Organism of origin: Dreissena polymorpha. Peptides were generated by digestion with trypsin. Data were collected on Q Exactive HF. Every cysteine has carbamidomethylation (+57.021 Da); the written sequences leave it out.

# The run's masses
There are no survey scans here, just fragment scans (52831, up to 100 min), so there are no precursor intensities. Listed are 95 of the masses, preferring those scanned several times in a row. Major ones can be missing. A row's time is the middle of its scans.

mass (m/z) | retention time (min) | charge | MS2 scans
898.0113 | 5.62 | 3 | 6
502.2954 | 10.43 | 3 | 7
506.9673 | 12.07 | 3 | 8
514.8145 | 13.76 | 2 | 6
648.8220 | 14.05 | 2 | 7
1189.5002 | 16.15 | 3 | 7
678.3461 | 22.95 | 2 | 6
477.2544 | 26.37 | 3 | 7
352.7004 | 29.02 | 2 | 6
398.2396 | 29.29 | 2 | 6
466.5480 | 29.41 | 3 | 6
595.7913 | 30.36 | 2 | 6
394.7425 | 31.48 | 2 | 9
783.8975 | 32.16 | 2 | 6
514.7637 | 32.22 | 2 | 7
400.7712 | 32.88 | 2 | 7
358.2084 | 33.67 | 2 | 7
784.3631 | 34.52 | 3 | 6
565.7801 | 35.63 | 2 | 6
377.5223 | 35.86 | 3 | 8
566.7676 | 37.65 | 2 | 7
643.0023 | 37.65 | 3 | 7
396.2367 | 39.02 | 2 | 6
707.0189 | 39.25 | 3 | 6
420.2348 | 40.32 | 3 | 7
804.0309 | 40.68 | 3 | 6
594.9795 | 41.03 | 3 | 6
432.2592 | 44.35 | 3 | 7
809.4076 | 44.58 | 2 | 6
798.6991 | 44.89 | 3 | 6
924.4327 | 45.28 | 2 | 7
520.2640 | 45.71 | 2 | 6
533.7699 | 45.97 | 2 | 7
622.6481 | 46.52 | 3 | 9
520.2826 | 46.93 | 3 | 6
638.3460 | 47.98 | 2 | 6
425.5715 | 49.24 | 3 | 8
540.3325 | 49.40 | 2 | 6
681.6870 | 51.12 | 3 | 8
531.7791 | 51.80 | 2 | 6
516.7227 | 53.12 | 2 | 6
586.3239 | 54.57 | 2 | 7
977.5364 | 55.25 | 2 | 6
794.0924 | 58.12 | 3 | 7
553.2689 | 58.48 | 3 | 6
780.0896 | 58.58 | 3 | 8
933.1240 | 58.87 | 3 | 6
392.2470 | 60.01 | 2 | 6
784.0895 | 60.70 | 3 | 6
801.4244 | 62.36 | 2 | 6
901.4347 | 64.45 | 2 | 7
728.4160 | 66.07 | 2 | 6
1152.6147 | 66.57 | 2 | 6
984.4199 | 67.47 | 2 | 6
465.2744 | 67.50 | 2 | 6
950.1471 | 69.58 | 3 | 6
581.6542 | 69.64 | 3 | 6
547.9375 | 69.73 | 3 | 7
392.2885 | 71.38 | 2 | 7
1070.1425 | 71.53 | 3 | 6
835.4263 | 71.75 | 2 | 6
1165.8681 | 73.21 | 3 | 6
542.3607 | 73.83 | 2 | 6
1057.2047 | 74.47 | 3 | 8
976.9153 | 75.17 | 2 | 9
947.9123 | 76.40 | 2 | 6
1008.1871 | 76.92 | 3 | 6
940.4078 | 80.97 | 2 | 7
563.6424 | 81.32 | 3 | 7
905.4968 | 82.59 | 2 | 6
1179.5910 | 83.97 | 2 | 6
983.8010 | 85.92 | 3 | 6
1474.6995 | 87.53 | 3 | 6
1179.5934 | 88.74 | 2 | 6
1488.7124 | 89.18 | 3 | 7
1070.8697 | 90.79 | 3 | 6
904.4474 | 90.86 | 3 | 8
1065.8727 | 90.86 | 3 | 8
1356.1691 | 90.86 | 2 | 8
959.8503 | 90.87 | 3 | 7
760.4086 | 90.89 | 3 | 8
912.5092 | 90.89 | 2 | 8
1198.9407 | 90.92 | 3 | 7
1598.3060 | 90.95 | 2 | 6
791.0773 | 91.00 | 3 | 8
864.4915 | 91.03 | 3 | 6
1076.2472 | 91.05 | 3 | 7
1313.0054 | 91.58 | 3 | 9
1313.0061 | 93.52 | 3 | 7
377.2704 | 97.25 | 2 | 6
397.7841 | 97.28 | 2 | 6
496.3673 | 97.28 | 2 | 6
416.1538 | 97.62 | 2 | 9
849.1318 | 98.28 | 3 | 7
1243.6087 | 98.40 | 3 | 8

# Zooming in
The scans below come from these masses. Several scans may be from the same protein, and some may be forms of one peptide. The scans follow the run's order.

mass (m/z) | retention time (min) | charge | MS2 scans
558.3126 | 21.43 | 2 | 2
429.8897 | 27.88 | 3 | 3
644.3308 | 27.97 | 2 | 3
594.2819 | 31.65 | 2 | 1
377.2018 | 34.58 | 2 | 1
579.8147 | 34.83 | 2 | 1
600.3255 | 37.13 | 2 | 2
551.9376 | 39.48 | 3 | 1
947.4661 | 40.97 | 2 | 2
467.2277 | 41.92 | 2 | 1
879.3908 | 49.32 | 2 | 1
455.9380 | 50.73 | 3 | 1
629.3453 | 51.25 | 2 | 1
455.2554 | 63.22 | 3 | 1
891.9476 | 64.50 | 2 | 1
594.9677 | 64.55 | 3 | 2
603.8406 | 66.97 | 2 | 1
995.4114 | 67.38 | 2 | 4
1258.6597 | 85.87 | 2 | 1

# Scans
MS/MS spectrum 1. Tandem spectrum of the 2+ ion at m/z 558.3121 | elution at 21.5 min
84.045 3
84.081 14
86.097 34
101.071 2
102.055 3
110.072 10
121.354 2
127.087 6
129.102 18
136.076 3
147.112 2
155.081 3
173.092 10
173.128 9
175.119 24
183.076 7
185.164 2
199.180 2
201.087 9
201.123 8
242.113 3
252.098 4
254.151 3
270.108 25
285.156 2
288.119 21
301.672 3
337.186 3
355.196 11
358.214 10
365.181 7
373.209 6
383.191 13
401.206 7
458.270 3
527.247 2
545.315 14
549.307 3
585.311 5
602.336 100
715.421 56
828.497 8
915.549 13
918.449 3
Best candidate: EASLLGGGQKR 0.99
Protein: Uncharacterized protein (DPMN_132493, A0A9D4FTZ2)
Labelled peaks: 84.045 immonium E-18, 84.081 immonium K-17, 86.097 immonium L/I, 101.071 immonium Q, 102.055 a1, 173.092 a2, 173.128 int SL-28, 175.119 y1, 183.076 b2-18, 201.087 b2, 201.123 int SL, 270.108 b3-18, 285.156 int LGGG, 288.119 b3, 301.672 y6^2+, 358.214 y7^2+, 373.209 a4, 383.191 b4-18, 401.206 b4, 458.270 y9^2+, 545.315 y5, 549.307 prec-18^2+, 585.311 y6-17, 602.336 y6, 715.421 y7, 828.497 y8

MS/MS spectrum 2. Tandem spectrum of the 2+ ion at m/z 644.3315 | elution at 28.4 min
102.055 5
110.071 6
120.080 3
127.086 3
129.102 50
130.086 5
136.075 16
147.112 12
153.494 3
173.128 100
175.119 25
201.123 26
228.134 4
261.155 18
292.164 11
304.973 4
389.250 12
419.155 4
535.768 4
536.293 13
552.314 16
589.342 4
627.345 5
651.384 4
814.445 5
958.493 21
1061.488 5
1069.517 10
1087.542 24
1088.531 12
Best candidate: SIEGSYVYKGGK 0.99
Protein: Rab GDP dissociation inhibitor (DPMN_121140, A0A9D4GSZ6)
Labelled peaks: 102.055 immonium E, 129.102 y1-18, 130.086 y1-17, 136.075 immonium Y, 147.112 y1, 173.128 a2, 201.123 b2, 261.155 y3, 292.164 int YK, 389.250 y4, 552.314 y5, 651.384 y6, 814.445 y7, 958.493 y9, 1087.542 y10

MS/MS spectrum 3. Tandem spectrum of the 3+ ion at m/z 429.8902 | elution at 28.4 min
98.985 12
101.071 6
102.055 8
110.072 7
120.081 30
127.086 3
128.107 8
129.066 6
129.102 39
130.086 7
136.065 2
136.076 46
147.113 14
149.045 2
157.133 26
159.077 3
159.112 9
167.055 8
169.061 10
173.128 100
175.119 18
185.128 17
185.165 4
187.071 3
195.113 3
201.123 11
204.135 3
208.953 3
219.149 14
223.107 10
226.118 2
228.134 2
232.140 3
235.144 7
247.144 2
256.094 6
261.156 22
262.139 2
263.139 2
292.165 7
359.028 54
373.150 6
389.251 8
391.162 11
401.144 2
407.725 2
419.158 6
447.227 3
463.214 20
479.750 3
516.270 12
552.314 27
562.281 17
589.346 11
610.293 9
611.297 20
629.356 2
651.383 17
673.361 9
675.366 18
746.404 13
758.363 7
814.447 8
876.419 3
Same neutral mass as scan 2, in a different charge state and at about the same time. The peaks in common include that scan's b2, y1, y3, y4, y5, y6 and y7.
Best candidate: SIEGSYVYKGGK 0.99
Protein: Rab GDP dissociation inhibitor (DPMN_121140, A0A9D4GSZ6)
Labelled peaks: 102.055 immonium E, 129.102 y1-18, 130.086 y1-17, 136.076 immonium Y, 147.113 y1, 173.128 a2, 201.123 b2, 204.135 y2, 261.156 y3, 389.251 y4, 407.725 y7^2+, 479.750 y9^2+, 552.314 y5, 651.383 y6, 814.447 y7

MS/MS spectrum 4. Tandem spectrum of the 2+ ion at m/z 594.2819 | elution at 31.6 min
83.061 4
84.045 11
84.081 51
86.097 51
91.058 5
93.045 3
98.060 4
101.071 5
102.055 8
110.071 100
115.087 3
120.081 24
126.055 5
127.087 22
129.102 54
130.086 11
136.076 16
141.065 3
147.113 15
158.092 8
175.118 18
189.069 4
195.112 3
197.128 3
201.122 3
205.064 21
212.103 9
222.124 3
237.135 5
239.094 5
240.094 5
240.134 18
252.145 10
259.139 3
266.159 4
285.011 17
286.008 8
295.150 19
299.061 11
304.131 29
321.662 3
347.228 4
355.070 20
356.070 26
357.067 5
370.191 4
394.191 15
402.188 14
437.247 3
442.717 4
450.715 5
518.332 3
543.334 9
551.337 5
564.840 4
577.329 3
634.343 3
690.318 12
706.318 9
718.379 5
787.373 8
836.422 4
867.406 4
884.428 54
Best candidate: M[Oxidation]GVPPPETMGR 0.98
Protein: Rab GDP dissociation inhibitor (DPMN_121140, A0A9D4GSZ6)
Labelled peaks: 84.045 immonium E-18, 102.055 immonium E, 141.065 b2-64, 158.092 y1-17, 175.118 y1, 205.064 b2, 240.134 b3-64, 304.131 b3, 394.191 y7^2+, 442.717 y8^2+, 690.318 y6, 706.318 b7-18, 787.373 y7, 867.406 y8-17, 884.428 y8

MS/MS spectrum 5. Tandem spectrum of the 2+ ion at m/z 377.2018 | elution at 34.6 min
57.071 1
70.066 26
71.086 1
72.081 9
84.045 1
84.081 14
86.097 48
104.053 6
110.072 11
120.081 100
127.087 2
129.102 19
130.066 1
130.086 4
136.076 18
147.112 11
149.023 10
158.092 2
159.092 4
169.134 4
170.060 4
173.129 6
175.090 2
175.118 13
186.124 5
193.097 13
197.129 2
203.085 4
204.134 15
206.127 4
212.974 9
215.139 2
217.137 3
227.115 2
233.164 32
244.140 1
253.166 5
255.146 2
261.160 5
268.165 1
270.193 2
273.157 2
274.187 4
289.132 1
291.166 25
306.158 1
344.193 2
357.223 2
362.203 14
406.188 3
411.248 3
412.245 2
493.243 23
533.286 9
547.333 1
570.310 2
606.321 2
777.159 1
Best candidate: FLMASGK 0.99
Protein: Rab GDP dissociation inhibitor (DPMN_121140, A0A9D4GSZ6)
Labelled peaks: 84.081 immonium K-17, 86.097 immonium L/I, 104.053 immonium M, 120.081 immonium F, 129.102 y1-18, 130.086 y1-17, 147.112 y1, 175.090 int MA-28, 186.124 y2-18, 203.085 int MA, 204.134 y2, 233.164 a2, 261.160 b2, 273.157 y3-18, 291.166 y3, 344.193 y4-18, 362.203 y4, 493.243 y5, 606.321 y6

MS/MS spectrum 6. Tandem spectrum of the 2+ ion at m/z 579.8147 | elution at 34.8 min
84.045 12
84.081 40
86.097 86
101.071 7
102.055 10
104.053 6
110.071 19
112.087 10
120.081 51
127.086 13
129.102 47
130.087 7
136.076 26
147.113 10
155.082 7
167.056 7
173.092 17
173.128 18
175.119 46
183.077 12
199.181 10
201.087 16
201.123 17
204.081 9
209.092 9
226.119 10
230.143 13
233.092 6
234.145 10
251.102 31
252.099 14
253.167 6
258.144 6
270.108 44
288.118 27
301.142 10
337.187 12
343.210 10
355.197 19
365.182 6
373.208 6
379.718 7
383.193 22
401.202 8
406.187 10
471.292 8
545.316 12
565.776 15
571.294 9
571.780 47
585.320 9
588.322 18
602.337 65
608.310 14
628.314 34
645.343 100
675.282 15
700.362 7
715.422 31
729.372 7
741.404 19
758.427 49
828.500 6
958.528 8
Against scan 1, the neutral mass is about 43.01 Da heavier. Recurring here: that scan's b2, b3, b4 and y1. Shifted by that mass, divided by the ion's charge: scan 1's y5 to 588.322, y6 to 645.343, y7 to 758.427, y7^2+ to 379.718.
Best candidate: EASLLGGGQK[Carbamyl]R 0.85; else something else 0.15
Protein: Uncharacterized protein (DPMN_132493, A0A9D4FTZ2)
Labelled peaks: 84.045 immonium E-18, 86.097 immonium L/I, 101.071 immonium Q, 102.055 a1, 112.087 immonium R-17, 173.092 a2, 173.128 int SL-28, 175.119 y1, 183.077 b2-18, 201.087 b2, 201.123 int SL, 270.108 b3-18, 288.118 b3, 373.208 a4, 379.718 y7^2+, 383.193 b4-18, 401.202 b4, 588.322 y5, 628.314 y6-17, 645.343 y6, 741.404 y7-17, 758.427 y7

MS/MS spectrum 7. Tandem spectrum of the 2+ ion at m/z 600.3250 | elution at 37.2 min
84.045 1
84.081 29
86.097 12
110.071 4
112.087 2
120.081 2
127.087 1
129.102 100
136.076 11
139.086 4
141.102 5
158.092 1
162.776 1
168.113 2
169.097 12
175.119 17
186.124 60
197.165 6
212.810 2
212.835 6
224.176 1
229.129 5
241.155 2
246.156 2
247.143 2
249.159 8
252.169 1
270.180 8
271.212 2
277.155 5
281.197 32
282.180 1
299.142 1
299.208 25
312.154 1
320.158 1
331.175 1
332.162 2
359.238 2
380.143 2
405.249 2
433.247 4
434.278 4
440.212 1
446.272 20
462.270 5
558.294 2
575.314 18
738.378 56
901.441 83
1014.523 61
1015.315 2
Best candidate: GKLYYESLAR 0.99
Protein: Rab GDP dissociation inhibitor (DPMN_121140, A0A9D4GSZ6)
Labelled peaks: 84.045 immonium E-18, 84.081 immonium K-17, 86.097 immonium L/I, 112.087 immonium R-17, 136.076 immonium Y, 158.092 y1-17, 168.113 b2-18, 169.097 b2-17, 175.119 y1, 186.124 b2, 229.129 y2-17, 246.156 y2, 249.159 int LY-28, 271.212 a3, 277.155 int LY, 281.197 b3-18, 282.180 b3-17, 299.208 b3, 359.238 y3, 380.143 int YES, 405.249 int KLY, 434.278 a4, 446.272 y4, 462.270 b4, 575.314 y5, 738.378 y6, 901.441 y7, 1014.523 y8

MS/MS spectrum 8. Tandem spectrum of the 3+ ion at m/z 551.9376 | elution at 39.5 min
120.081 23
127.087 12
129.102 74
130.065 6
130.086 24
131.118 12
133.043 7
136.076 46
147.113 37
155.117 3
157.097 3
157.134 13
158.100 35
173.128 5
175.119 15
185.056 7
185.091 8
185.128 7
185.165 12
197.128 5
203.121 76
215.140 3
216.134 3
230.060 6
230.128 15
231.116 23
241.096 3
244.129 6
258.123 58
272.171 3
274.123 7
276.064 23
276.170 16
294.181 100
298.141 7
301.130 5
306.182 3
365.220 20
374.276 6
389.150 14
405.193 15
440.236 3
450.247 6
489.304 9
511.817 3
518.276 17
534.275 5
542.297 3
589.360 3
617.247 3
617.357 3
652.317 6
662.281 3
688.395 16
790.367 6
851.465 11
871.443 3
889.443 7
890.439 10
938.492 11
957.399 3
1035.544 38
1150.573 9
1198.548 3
Best candidate: MVICDPSYAQDKVK 0.99
Protein: Rab GDP dissociation inhibitor (DPMN_121140, A0A9D4GSZ6)
Labelled peaks: 129.102 y1-18, 130.086 y1-17, 133.043 immonium C(cam), 136.076 immonium Y, 147.113 y1, 203.121 a2, 231.116 b2, 374.276 y3, 389.150 int ICD, 489.304 y4, 518.276 y9^2+, 617.357 y5, 662.281 int PSYAQD, 688.395 y6, 851.465 y7, 938.492 y8, 1035.544 y9, 1150.573 y10

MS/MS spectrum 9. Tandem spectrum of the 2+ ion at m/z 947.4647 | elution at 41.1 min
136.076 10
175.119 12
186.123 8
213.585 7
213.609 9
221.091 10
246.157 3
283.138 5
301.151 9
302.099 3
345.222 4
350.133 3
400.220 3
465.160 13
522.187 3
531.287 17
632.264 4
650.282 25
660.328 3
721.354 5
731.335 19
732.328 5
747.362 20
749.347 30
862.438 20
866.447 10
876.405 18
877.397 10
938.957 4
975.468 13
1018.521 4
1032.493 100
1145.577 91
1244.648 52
Best candidate: YGEDGKVIGVESEGEVAR 0.99
Protein: Rab GDP dissociation inhibitor (DPMN_121140, A0A9D4GSZ6)
Labelled peaks: 136.076 immonium Y, 175.119 y1, 186.123 int GK, 221.091 b2, 246.157 y2, 301.151 int DGK, 302.099 int GED, 345.222 y3, 350.133 b3, 400.220 int DGKV, 465.160 b4, 522.187 b5, 531.287 y5, 632.264 b6-18, 650.282 b6, 660.328 y6, 721.354 a7, 731.335 b7-18, 732.328 b7-17, 747.362 y7, 749.347 b7, 862.438 b8, 876.405 y8, 938.957 prec-17^2+, 975.468 y9, 1018.521 b10, 1032.493 y10, 1145.577 y11, 1244.648 y12

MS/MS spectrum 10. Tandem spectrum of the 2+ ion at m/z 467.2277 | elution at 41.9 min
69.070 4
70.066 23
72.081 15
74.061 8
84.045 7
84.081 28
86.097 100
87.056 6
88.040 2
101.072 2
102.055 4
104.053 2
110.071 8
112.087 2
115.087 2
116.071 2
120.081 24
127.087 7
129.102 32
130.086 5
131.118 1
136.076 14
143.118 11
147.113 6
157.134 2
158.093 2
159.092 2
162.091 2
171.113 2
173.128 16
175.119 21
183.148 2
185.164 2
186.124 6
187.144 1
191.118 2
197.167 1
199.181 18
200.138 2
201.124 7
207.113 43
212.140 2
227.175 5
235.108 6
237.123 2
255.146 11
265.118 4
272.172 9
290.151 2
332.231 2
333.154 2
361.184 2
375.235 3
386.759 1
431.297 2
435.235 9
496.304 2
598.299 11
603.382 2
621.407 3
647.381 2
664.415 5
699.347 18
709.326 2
Best candidate: SFTYYPR 0.99
Protein: RHD domain-containing protein (DPMN_026816, A0A9D4LVX5)
Labelled peaks: 70.066 immonium P, 74.061 immonium T, 112.087 immonium R-17, 120.081 immonium F, 136.076 immonium Y, 158.093 y1-17, 175.119 y1, 207.113 a2, 235.108 b2, 255.146 y2-17, 272.172 y2, 435.235 y3, 598.299 y4, 699.347 y5

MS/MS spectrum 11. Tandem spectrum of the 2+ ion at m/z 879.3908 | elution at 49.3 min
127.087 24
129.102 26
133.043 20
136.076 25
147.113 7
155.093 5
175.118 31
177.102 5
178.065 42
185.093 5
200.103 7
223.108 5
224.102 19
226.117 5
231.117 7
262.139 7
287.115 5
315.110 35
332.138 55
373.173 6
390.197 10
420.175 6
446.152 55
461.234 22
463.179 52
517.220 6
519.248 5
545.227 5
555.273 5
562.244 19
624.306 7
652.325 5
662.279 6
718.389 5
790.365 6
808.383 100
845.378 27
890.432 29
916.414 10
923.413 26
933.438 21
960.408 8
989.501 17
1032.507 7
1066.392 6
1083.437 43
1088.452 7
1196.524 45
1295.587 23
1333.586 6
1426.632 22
Best candidate: CK[Carbamyl]MVICDPSYAQDK 0.90
Protein: Rab GDP dissociation inhibitor (DPMN_121140, A0A9D4GSZ6)
Labelled peaks: 129.102 y1-18, 133.043 a1, 136.076 immonium Y, 147.113 y1, 185.093 int PS, 200.103 int AQ, 231.117 int MV, 262.139 y2, 315.110 b2-17, 332.138 b2, 373.173 y3-17, 390.197 y3, 446.152 b3-17, 461.234 y4, 463.179 b3, 562.244 b4, 662.279 int PSYAQD, 790.365 y7-18, 808.383 y7, 923.413 y8, 1083.437 y9, 1196.524 y10, 1295.587 y11, 1426.632 y12

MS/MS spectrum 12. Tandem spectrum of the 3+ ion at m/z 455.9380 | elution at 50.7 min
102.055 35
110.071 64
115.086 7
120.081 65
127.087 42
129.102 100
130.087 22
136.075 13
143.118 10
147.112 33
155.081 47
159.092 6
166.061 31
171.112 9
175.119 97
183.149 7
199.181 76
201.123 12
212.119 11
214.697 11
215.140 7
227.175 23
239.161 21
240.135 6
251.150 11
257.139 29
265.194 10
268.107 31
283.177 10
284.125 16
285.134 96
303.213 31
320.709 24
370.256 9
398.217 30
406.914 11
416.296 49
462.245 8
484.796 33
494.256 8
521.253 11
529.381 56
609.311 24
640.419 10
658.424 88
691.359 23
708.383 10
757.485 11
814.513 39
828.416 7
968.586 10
Best candidate: FHLGPGVELLKR 0.99
Protein: SLIT-ROBO Rho GTPase activating protein (DPMN_005057, A0A9D4MSH6)
Labelled peaks: 102.055 immonium E, 110.071 immonium H, 120.081 immonium F, 127.087 int GP-28, 143.118 int LG-28, 155.081 int GP, 171.112 int LG, 175.119 y1, 199.181 int LL-28, 227.175 int LL, 251.150 int HL, 257.139 a2, 265.194 y4^2+, 285.134 b2, 303.213 y2, 320.709 y5-18^2+, 398.217 b3, 406.914 y11^3+, 416.296 y3, 484.796 y9^2+, 529.381 y4, 609.311 b6, 640.419 y5-18, 658.424 y5, 708.383 b7, 757.485 y6, 814.513 y7, 968.586 y9

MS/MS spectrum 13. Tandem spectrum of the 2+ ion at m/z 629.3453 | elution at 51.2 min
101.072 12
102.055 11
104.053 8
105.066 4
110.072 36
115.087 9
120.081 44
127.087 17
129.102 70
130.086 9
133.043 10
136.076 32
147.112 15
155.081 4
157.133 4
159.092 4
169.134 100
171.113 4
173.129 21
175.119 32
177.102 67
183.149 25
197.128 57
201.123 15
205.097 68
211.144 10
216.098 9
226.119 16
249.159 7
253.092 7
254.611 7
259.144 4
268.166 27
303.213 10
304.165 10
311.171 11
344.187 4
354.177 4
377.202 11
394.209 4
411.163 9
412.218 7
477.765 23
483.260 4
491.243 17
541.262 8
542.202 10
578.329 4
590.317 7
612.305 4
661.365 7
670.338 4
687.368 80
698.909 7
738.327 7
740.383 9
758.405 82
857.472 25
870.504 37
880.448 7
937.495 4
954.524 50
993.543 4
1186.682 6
Best candidate: GFVPVAPVNTEK 0.99
Protein: AB hydrolase-1 domain-containing protein (DPMN_151802, A0A9D4FJ73)
Labelled peaks: 102.055 immonium E, 120.081 immonium F, 129.102 y1-18, 130.086 y1-17, 147.112 y1, 169.134 int VP-28, 171.113 int VA, 177.102 a2, 197.128 int VP, 205.097 b2, 216.098 int NT, 268.166 int PVA, 304.165 b3, 311.171 int PVN, 344.187 y6^2+, 377.202 y3, 412.218 int PVNT, 477.765 y9^2+, 491.243 y4, 541.262 int PVNTE, 578.329 int PVAPVN, 590.317 y5, 670.338 y6-17, 687.368 y6, 758.405 y7, 857.472 y8, 937.495 y9-17, 954.524 y9

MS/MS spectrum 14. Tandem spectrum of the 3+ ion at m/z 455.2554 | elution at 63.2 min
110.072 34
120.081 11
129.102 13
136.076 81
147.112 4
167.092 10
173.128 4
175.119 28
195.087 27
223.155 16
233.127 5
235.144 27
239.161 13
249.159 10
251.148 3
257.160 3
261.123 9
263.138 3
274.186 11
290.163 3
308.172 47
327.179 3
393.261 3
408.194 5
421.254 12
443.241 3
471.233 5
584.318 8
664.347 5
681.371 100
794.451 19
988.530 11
Best candidate: VYLGHIPYFVR 0.99
Protein: RRM domain-containing protein (DPMN_094412, A0A9D4R3I4)
Labelled peaks: 110.072 immonium H, 120.081 immonium F, 136.076 immonium Y, 167.092 int GH-28, 175.119 y1, 195.087 int GH, 223.155 int HI-28, 233.127 int PY-28, 235.144 a2, 251.148 int HI, 257.160 y2-17, 261.123 int PY, 263.138 b2, 274.186 y2, 308.172 int LGH, 421.254 y3, 471.233 int YLGH, 584.318 y4, 664.347 y5-17, 681.371 y5, 794.451 y6, 988.530 y8

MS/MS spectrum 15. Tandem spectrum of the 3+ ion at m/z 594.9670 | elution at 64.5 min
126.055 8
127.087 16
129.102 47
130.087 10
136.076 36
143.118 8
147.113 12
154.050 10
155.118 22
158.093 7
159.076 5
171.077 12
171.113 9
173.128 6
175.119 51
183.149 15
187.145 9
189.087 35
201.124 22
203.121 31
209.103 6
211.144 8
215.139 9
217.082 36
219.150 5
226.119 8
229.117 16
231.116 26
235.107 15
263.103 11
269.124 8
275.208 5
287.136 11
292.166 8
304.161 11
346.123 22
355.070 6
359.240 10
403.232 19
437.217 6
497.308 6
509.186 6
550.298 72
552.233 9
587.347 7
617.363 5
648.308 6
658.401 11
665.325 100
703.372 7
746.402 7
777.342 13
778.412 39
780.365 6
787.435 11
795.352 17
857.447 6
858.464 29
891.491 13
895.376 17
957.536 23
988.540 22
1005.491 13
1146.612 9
Best candidate: SEEYKSAPLIDFVER 0.99
Protein: Rab GDP dissociation inhibitor (DPMN_121140, A0A9D4GSZ6)
Labelled peaks: 136.076 immonium Y, 158.093 y1-17, 159.076 int SA, 175.119 y1, 183.149 int PL-28, 189.087 a2, 201.124 int ID-28, 211.144 int PL, 217.082 b2, 229.117 int ID, 235.107 int DF-28, 263.103 int DF, 287.136 y2-17, 292.166 int YK, 304.161 y2, 346.123 b3, 403.232 y3, 509.186 b4, 550.298 y4, 648.308 y5-17, 665.325 y5, 777.342 b7-18, 778.412 y6, 795.352 b7, 891.491 y7, 988.540 y8, 1005.491 b9, 1146.612 y10

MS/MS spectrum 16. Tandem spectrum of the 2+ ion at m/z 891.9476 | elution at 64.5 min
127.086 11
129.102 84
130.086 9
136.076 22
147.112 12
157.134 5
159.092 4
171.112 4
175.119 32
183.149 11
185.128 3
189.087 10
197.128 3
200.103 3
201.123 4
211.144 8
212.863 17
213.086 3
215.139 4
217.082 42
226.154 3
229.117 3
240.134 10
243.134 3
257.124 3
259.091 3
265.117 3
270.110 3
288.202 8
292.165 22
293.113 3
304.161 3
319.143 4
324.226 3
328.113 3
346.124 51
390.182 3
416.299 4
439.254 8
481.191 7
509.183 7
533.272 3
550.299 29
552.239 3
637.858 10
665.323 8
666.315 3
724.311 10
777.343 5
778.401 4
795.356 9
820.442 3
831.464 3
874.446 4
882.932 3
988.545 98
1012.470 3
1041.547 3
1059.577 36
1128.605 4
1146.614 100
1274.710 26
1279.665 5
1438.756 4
Same neutral mass as scan 15, at another charge and at about the same time. The peaks in common include scan 15's b7, y1, y2, y4, y5, y6, y8 and y10.
Best candidate: SEEYKSAPLIDFVER 0.99
Protein: Rab GDP dissociation inhibitor (DPMN_121140, A0A9D4GSZ6)
Labelled peaks: 136.076 immonium Y, 175.119 y1, 183.149 int PL-28, 189.087 a2, 201.123 int ID-28, 211.144 int PL, 217.082 b2, 229.117 int ID, 259.091 int EE, 265.117 int EY-28, 292.165 int YK, 293.113 int EY, 304.161 y2, 324.226 int PLI, 328.113 b3-18, 346.124 b3, 439.254 int PLID, 481.191 a4, 509.183 b4, 533.272 y4-17, 550.299 y4, 637.858 y11^2+, 665.323 y5, 724.311 b6, 777.343 b7-18, 778.401 y6, 795.356 b7, 882.932 prec-18^2+, 988.545 y8, 1059.577 y9, 1128.605 y10-18, 1146.614 y10, 1274.710 y11

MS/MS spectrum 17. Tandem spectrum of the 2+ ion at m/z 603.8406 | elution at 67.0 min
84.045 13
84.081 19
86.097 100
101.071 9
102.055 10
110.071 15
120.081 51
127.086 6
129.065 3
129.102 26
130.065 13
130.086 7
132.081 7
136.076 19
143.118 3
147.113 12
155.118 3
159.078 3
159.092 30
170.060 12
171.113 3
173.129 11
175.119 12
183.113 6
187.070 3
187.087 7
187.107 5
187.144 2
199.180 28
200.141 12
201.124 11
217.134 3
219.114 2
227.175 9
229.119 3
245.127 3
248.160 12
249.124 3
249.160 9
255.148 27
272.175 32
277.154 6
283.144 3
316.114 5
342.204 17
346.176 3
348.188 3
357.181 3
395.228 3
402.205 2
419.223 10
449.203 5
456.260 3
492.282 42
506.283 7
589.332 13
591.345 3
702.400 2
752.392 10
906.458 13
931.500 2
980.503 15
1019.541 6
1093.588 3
Best candidate: ILDLYGIANSK 0.99
Protein: Amine oxidase domain-containing protein (DPMN_059813, A0A9D4HGZ3)
Labelled peaks: 84.081 immonium K-17, 86.097 immonium L/I, 129.102 y1-18, 130.086 y1-17, 136.076 immonium Y, 147.113 y1, 199.180 a2, 227.175 b2, 342.204 b3, 348.188 y3, 419.223 y4, 449.203 int DLYG, 589.332 y6, 752.392 y7, 980.503 y9, 1093.588 y10
Probable second peptide in the scan: WLGEEVPFTK, 2+, precursor 603.31. Ions: 248.160 y2, 395.228 y3, 492.282 y4, 906.458 y8, 1019.541 y9

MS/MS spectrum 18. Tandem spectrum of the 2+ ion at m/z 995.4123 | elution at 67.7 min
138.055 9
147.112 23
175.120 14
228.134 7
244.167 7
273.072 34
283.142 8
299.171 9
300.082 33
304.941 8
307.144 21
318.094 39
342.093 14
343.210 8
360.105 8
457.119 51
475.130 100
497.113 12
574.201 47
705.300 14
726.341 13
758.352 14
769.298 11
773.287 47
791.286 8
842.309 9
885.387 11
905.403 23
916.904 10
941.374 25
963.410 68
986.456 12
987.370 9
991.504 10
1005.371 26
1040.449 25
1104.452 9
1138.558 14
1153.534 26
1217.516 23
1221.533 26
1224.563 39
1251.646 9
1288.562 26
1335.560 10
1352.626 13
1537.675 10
Best candidate: unassigned

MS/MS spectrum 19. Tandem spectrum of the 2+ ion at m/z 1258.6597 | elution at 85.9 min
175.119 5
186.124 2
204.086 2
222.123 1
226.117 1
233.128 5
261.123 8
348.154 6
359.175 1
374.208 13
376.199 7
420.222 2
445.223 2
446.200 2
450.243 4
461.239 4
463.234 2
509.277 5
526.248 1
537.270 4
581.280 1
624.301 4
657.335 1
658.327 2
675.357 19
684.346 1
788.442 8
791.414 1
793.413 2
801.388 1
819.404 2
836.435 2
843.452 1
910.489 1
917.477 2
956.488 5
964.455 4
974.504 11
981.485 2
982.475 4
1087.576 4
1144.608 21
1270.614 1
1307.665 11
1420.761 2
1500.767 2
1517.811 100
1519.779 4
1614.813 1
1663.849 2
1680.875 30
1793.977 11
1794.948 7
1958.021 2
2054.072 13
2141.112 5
Best candidate: FGK[Carbamyl]SPYLYPLYGLGELPQGFAR 0.65; else [Carbamyl]-FGKSPYLYPLYGLGELPQGFAR 0.25
Protein: Rab GDP dissociation inhibitor (DPMN_121140, A0A9D4GSZ6)
Labelled peaks (top candidate): 175.119 y1, 226.117 int PQ, 233.128 int PY-28, 261.123 int PY, 348.154 int SPY, 359.175 b3-17, 374.208 int PYL, 376.199 b3, 445.223 b4-18, 446.200 b4-17, 450.243 y4, 461.239 int SPYL, 463.234 b4, 537.270 int PYLY, 658.327 y6-17, 675.357 y6, 788.442 y7, 791.414 b14-18^2+, 819.404 b7-17, 836.435 b7, 917.477 y8, 956.488 y9-18, 974.504 y9, 981.485 b8-18, 982.475 b8-17, 1087.576 y10, 1144.608 y11, 1307.665 y12, 1420.761 y13, 1500.767 y14-17, 1517.811 y14, 1663.849 y15-17, 1680.875 y15, 1793.977 y16, 2054.072 y18, 2141.112 y19

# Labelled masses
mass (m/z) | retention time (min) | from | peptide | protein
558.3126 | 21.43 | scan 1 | EASLLGGGQKR | Uncharacterized protein (A0A9D4FTZ2)
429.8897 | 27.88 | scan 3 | SIEGSYVYKGGK | Rab GDP dissociation inhibitor (A0A9D4GSZ6)
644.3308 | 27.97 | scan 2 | SIEGSYVYKGGK | Rab GDP dissociation inhibitor (A0A9D4GSZ6)
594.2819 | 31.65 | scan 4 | M[Oxidation]GVPPPETMGR | Rab GDP dissociation inhibitor (A0A9D4GSZ6)
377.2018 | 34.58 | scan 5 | FLMASGK | Rab GDP dissociation inhibitor (A0A9D4GSZ6)
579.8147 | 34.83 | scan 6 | EASLLGGGQK[Carbamyl]R | Uncharacterized protein (A0A9D4FTZ2)
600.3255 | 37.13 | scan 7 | GKLYYESLAR | Rab GDP dissociation inhibitor (A0A9D4GSZ6)
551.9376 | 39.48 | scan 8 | MVICDPSYAQDKVK | Rab GDP dissociation inhibitor (A0A9D4GSZ6)
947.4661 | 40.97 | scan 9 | YGEDGKVIGVESEGEVAR | Rab GDP dissociation inhibitor (A0A9D4GSZ6)
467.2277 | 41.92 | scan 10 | SFTYYPR | RHD domain-containing protein (A0A9D4LVX5)
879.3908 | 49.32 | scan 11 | CK[Carbamyl]MVICDPSYAQDK | Rab GDP dissociation inhibitor (A0A9D4GSZ6)
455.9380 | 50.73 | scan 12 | FHLGPGVELLKR | SLIT-ROBO Rho GTPase activating protein (A0A9D4MSH6)
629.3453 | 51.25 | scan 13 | GFVPVAPVNTEK | AB hydrolase-1 domain-containing protein (A0A9D4FJ73)
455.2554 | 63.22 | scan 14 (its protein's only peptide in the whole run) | VYLGHIPYFVR | RRM domain-containing protein (A0A9D4R3I4) (rests on one peptide)
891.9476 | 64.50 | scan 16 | SEEYKSAPLIDFVER | Rab GDP dissociation inhibitor (A0A9D4GSZ6)
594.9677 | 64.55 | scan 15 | SEEYKSAPLIDFVER | Rab GDP dissociation inhibitor (A0A9D4GSZ6)
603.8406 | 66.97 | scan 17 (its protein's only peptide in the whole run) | ILDLYGIANSK | Amine oxidase domain-containing protein (A0A9D4HGZ3) (rests on one peptide)
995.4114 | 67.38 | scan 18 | unknown | -
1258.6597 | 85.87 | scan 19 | FGK[Carbamyl]SPYLYPLYGLGELPQGFAR (site uncertain) | Rab GDP dissociation inhibitor (A0A9D4GSZ6)

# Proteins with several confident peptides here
- Scans 2, 3, 4, 5, 7, 8, 9, 11, 15, 16 and 19: 9 peptides of Rab GDP dissociation inhibitor (DPMN_121140, A0A9D4GSZ6). These scans cover residues 58-68, 80-86, 104-115, 194-240 and 260-293 of its 443 residues.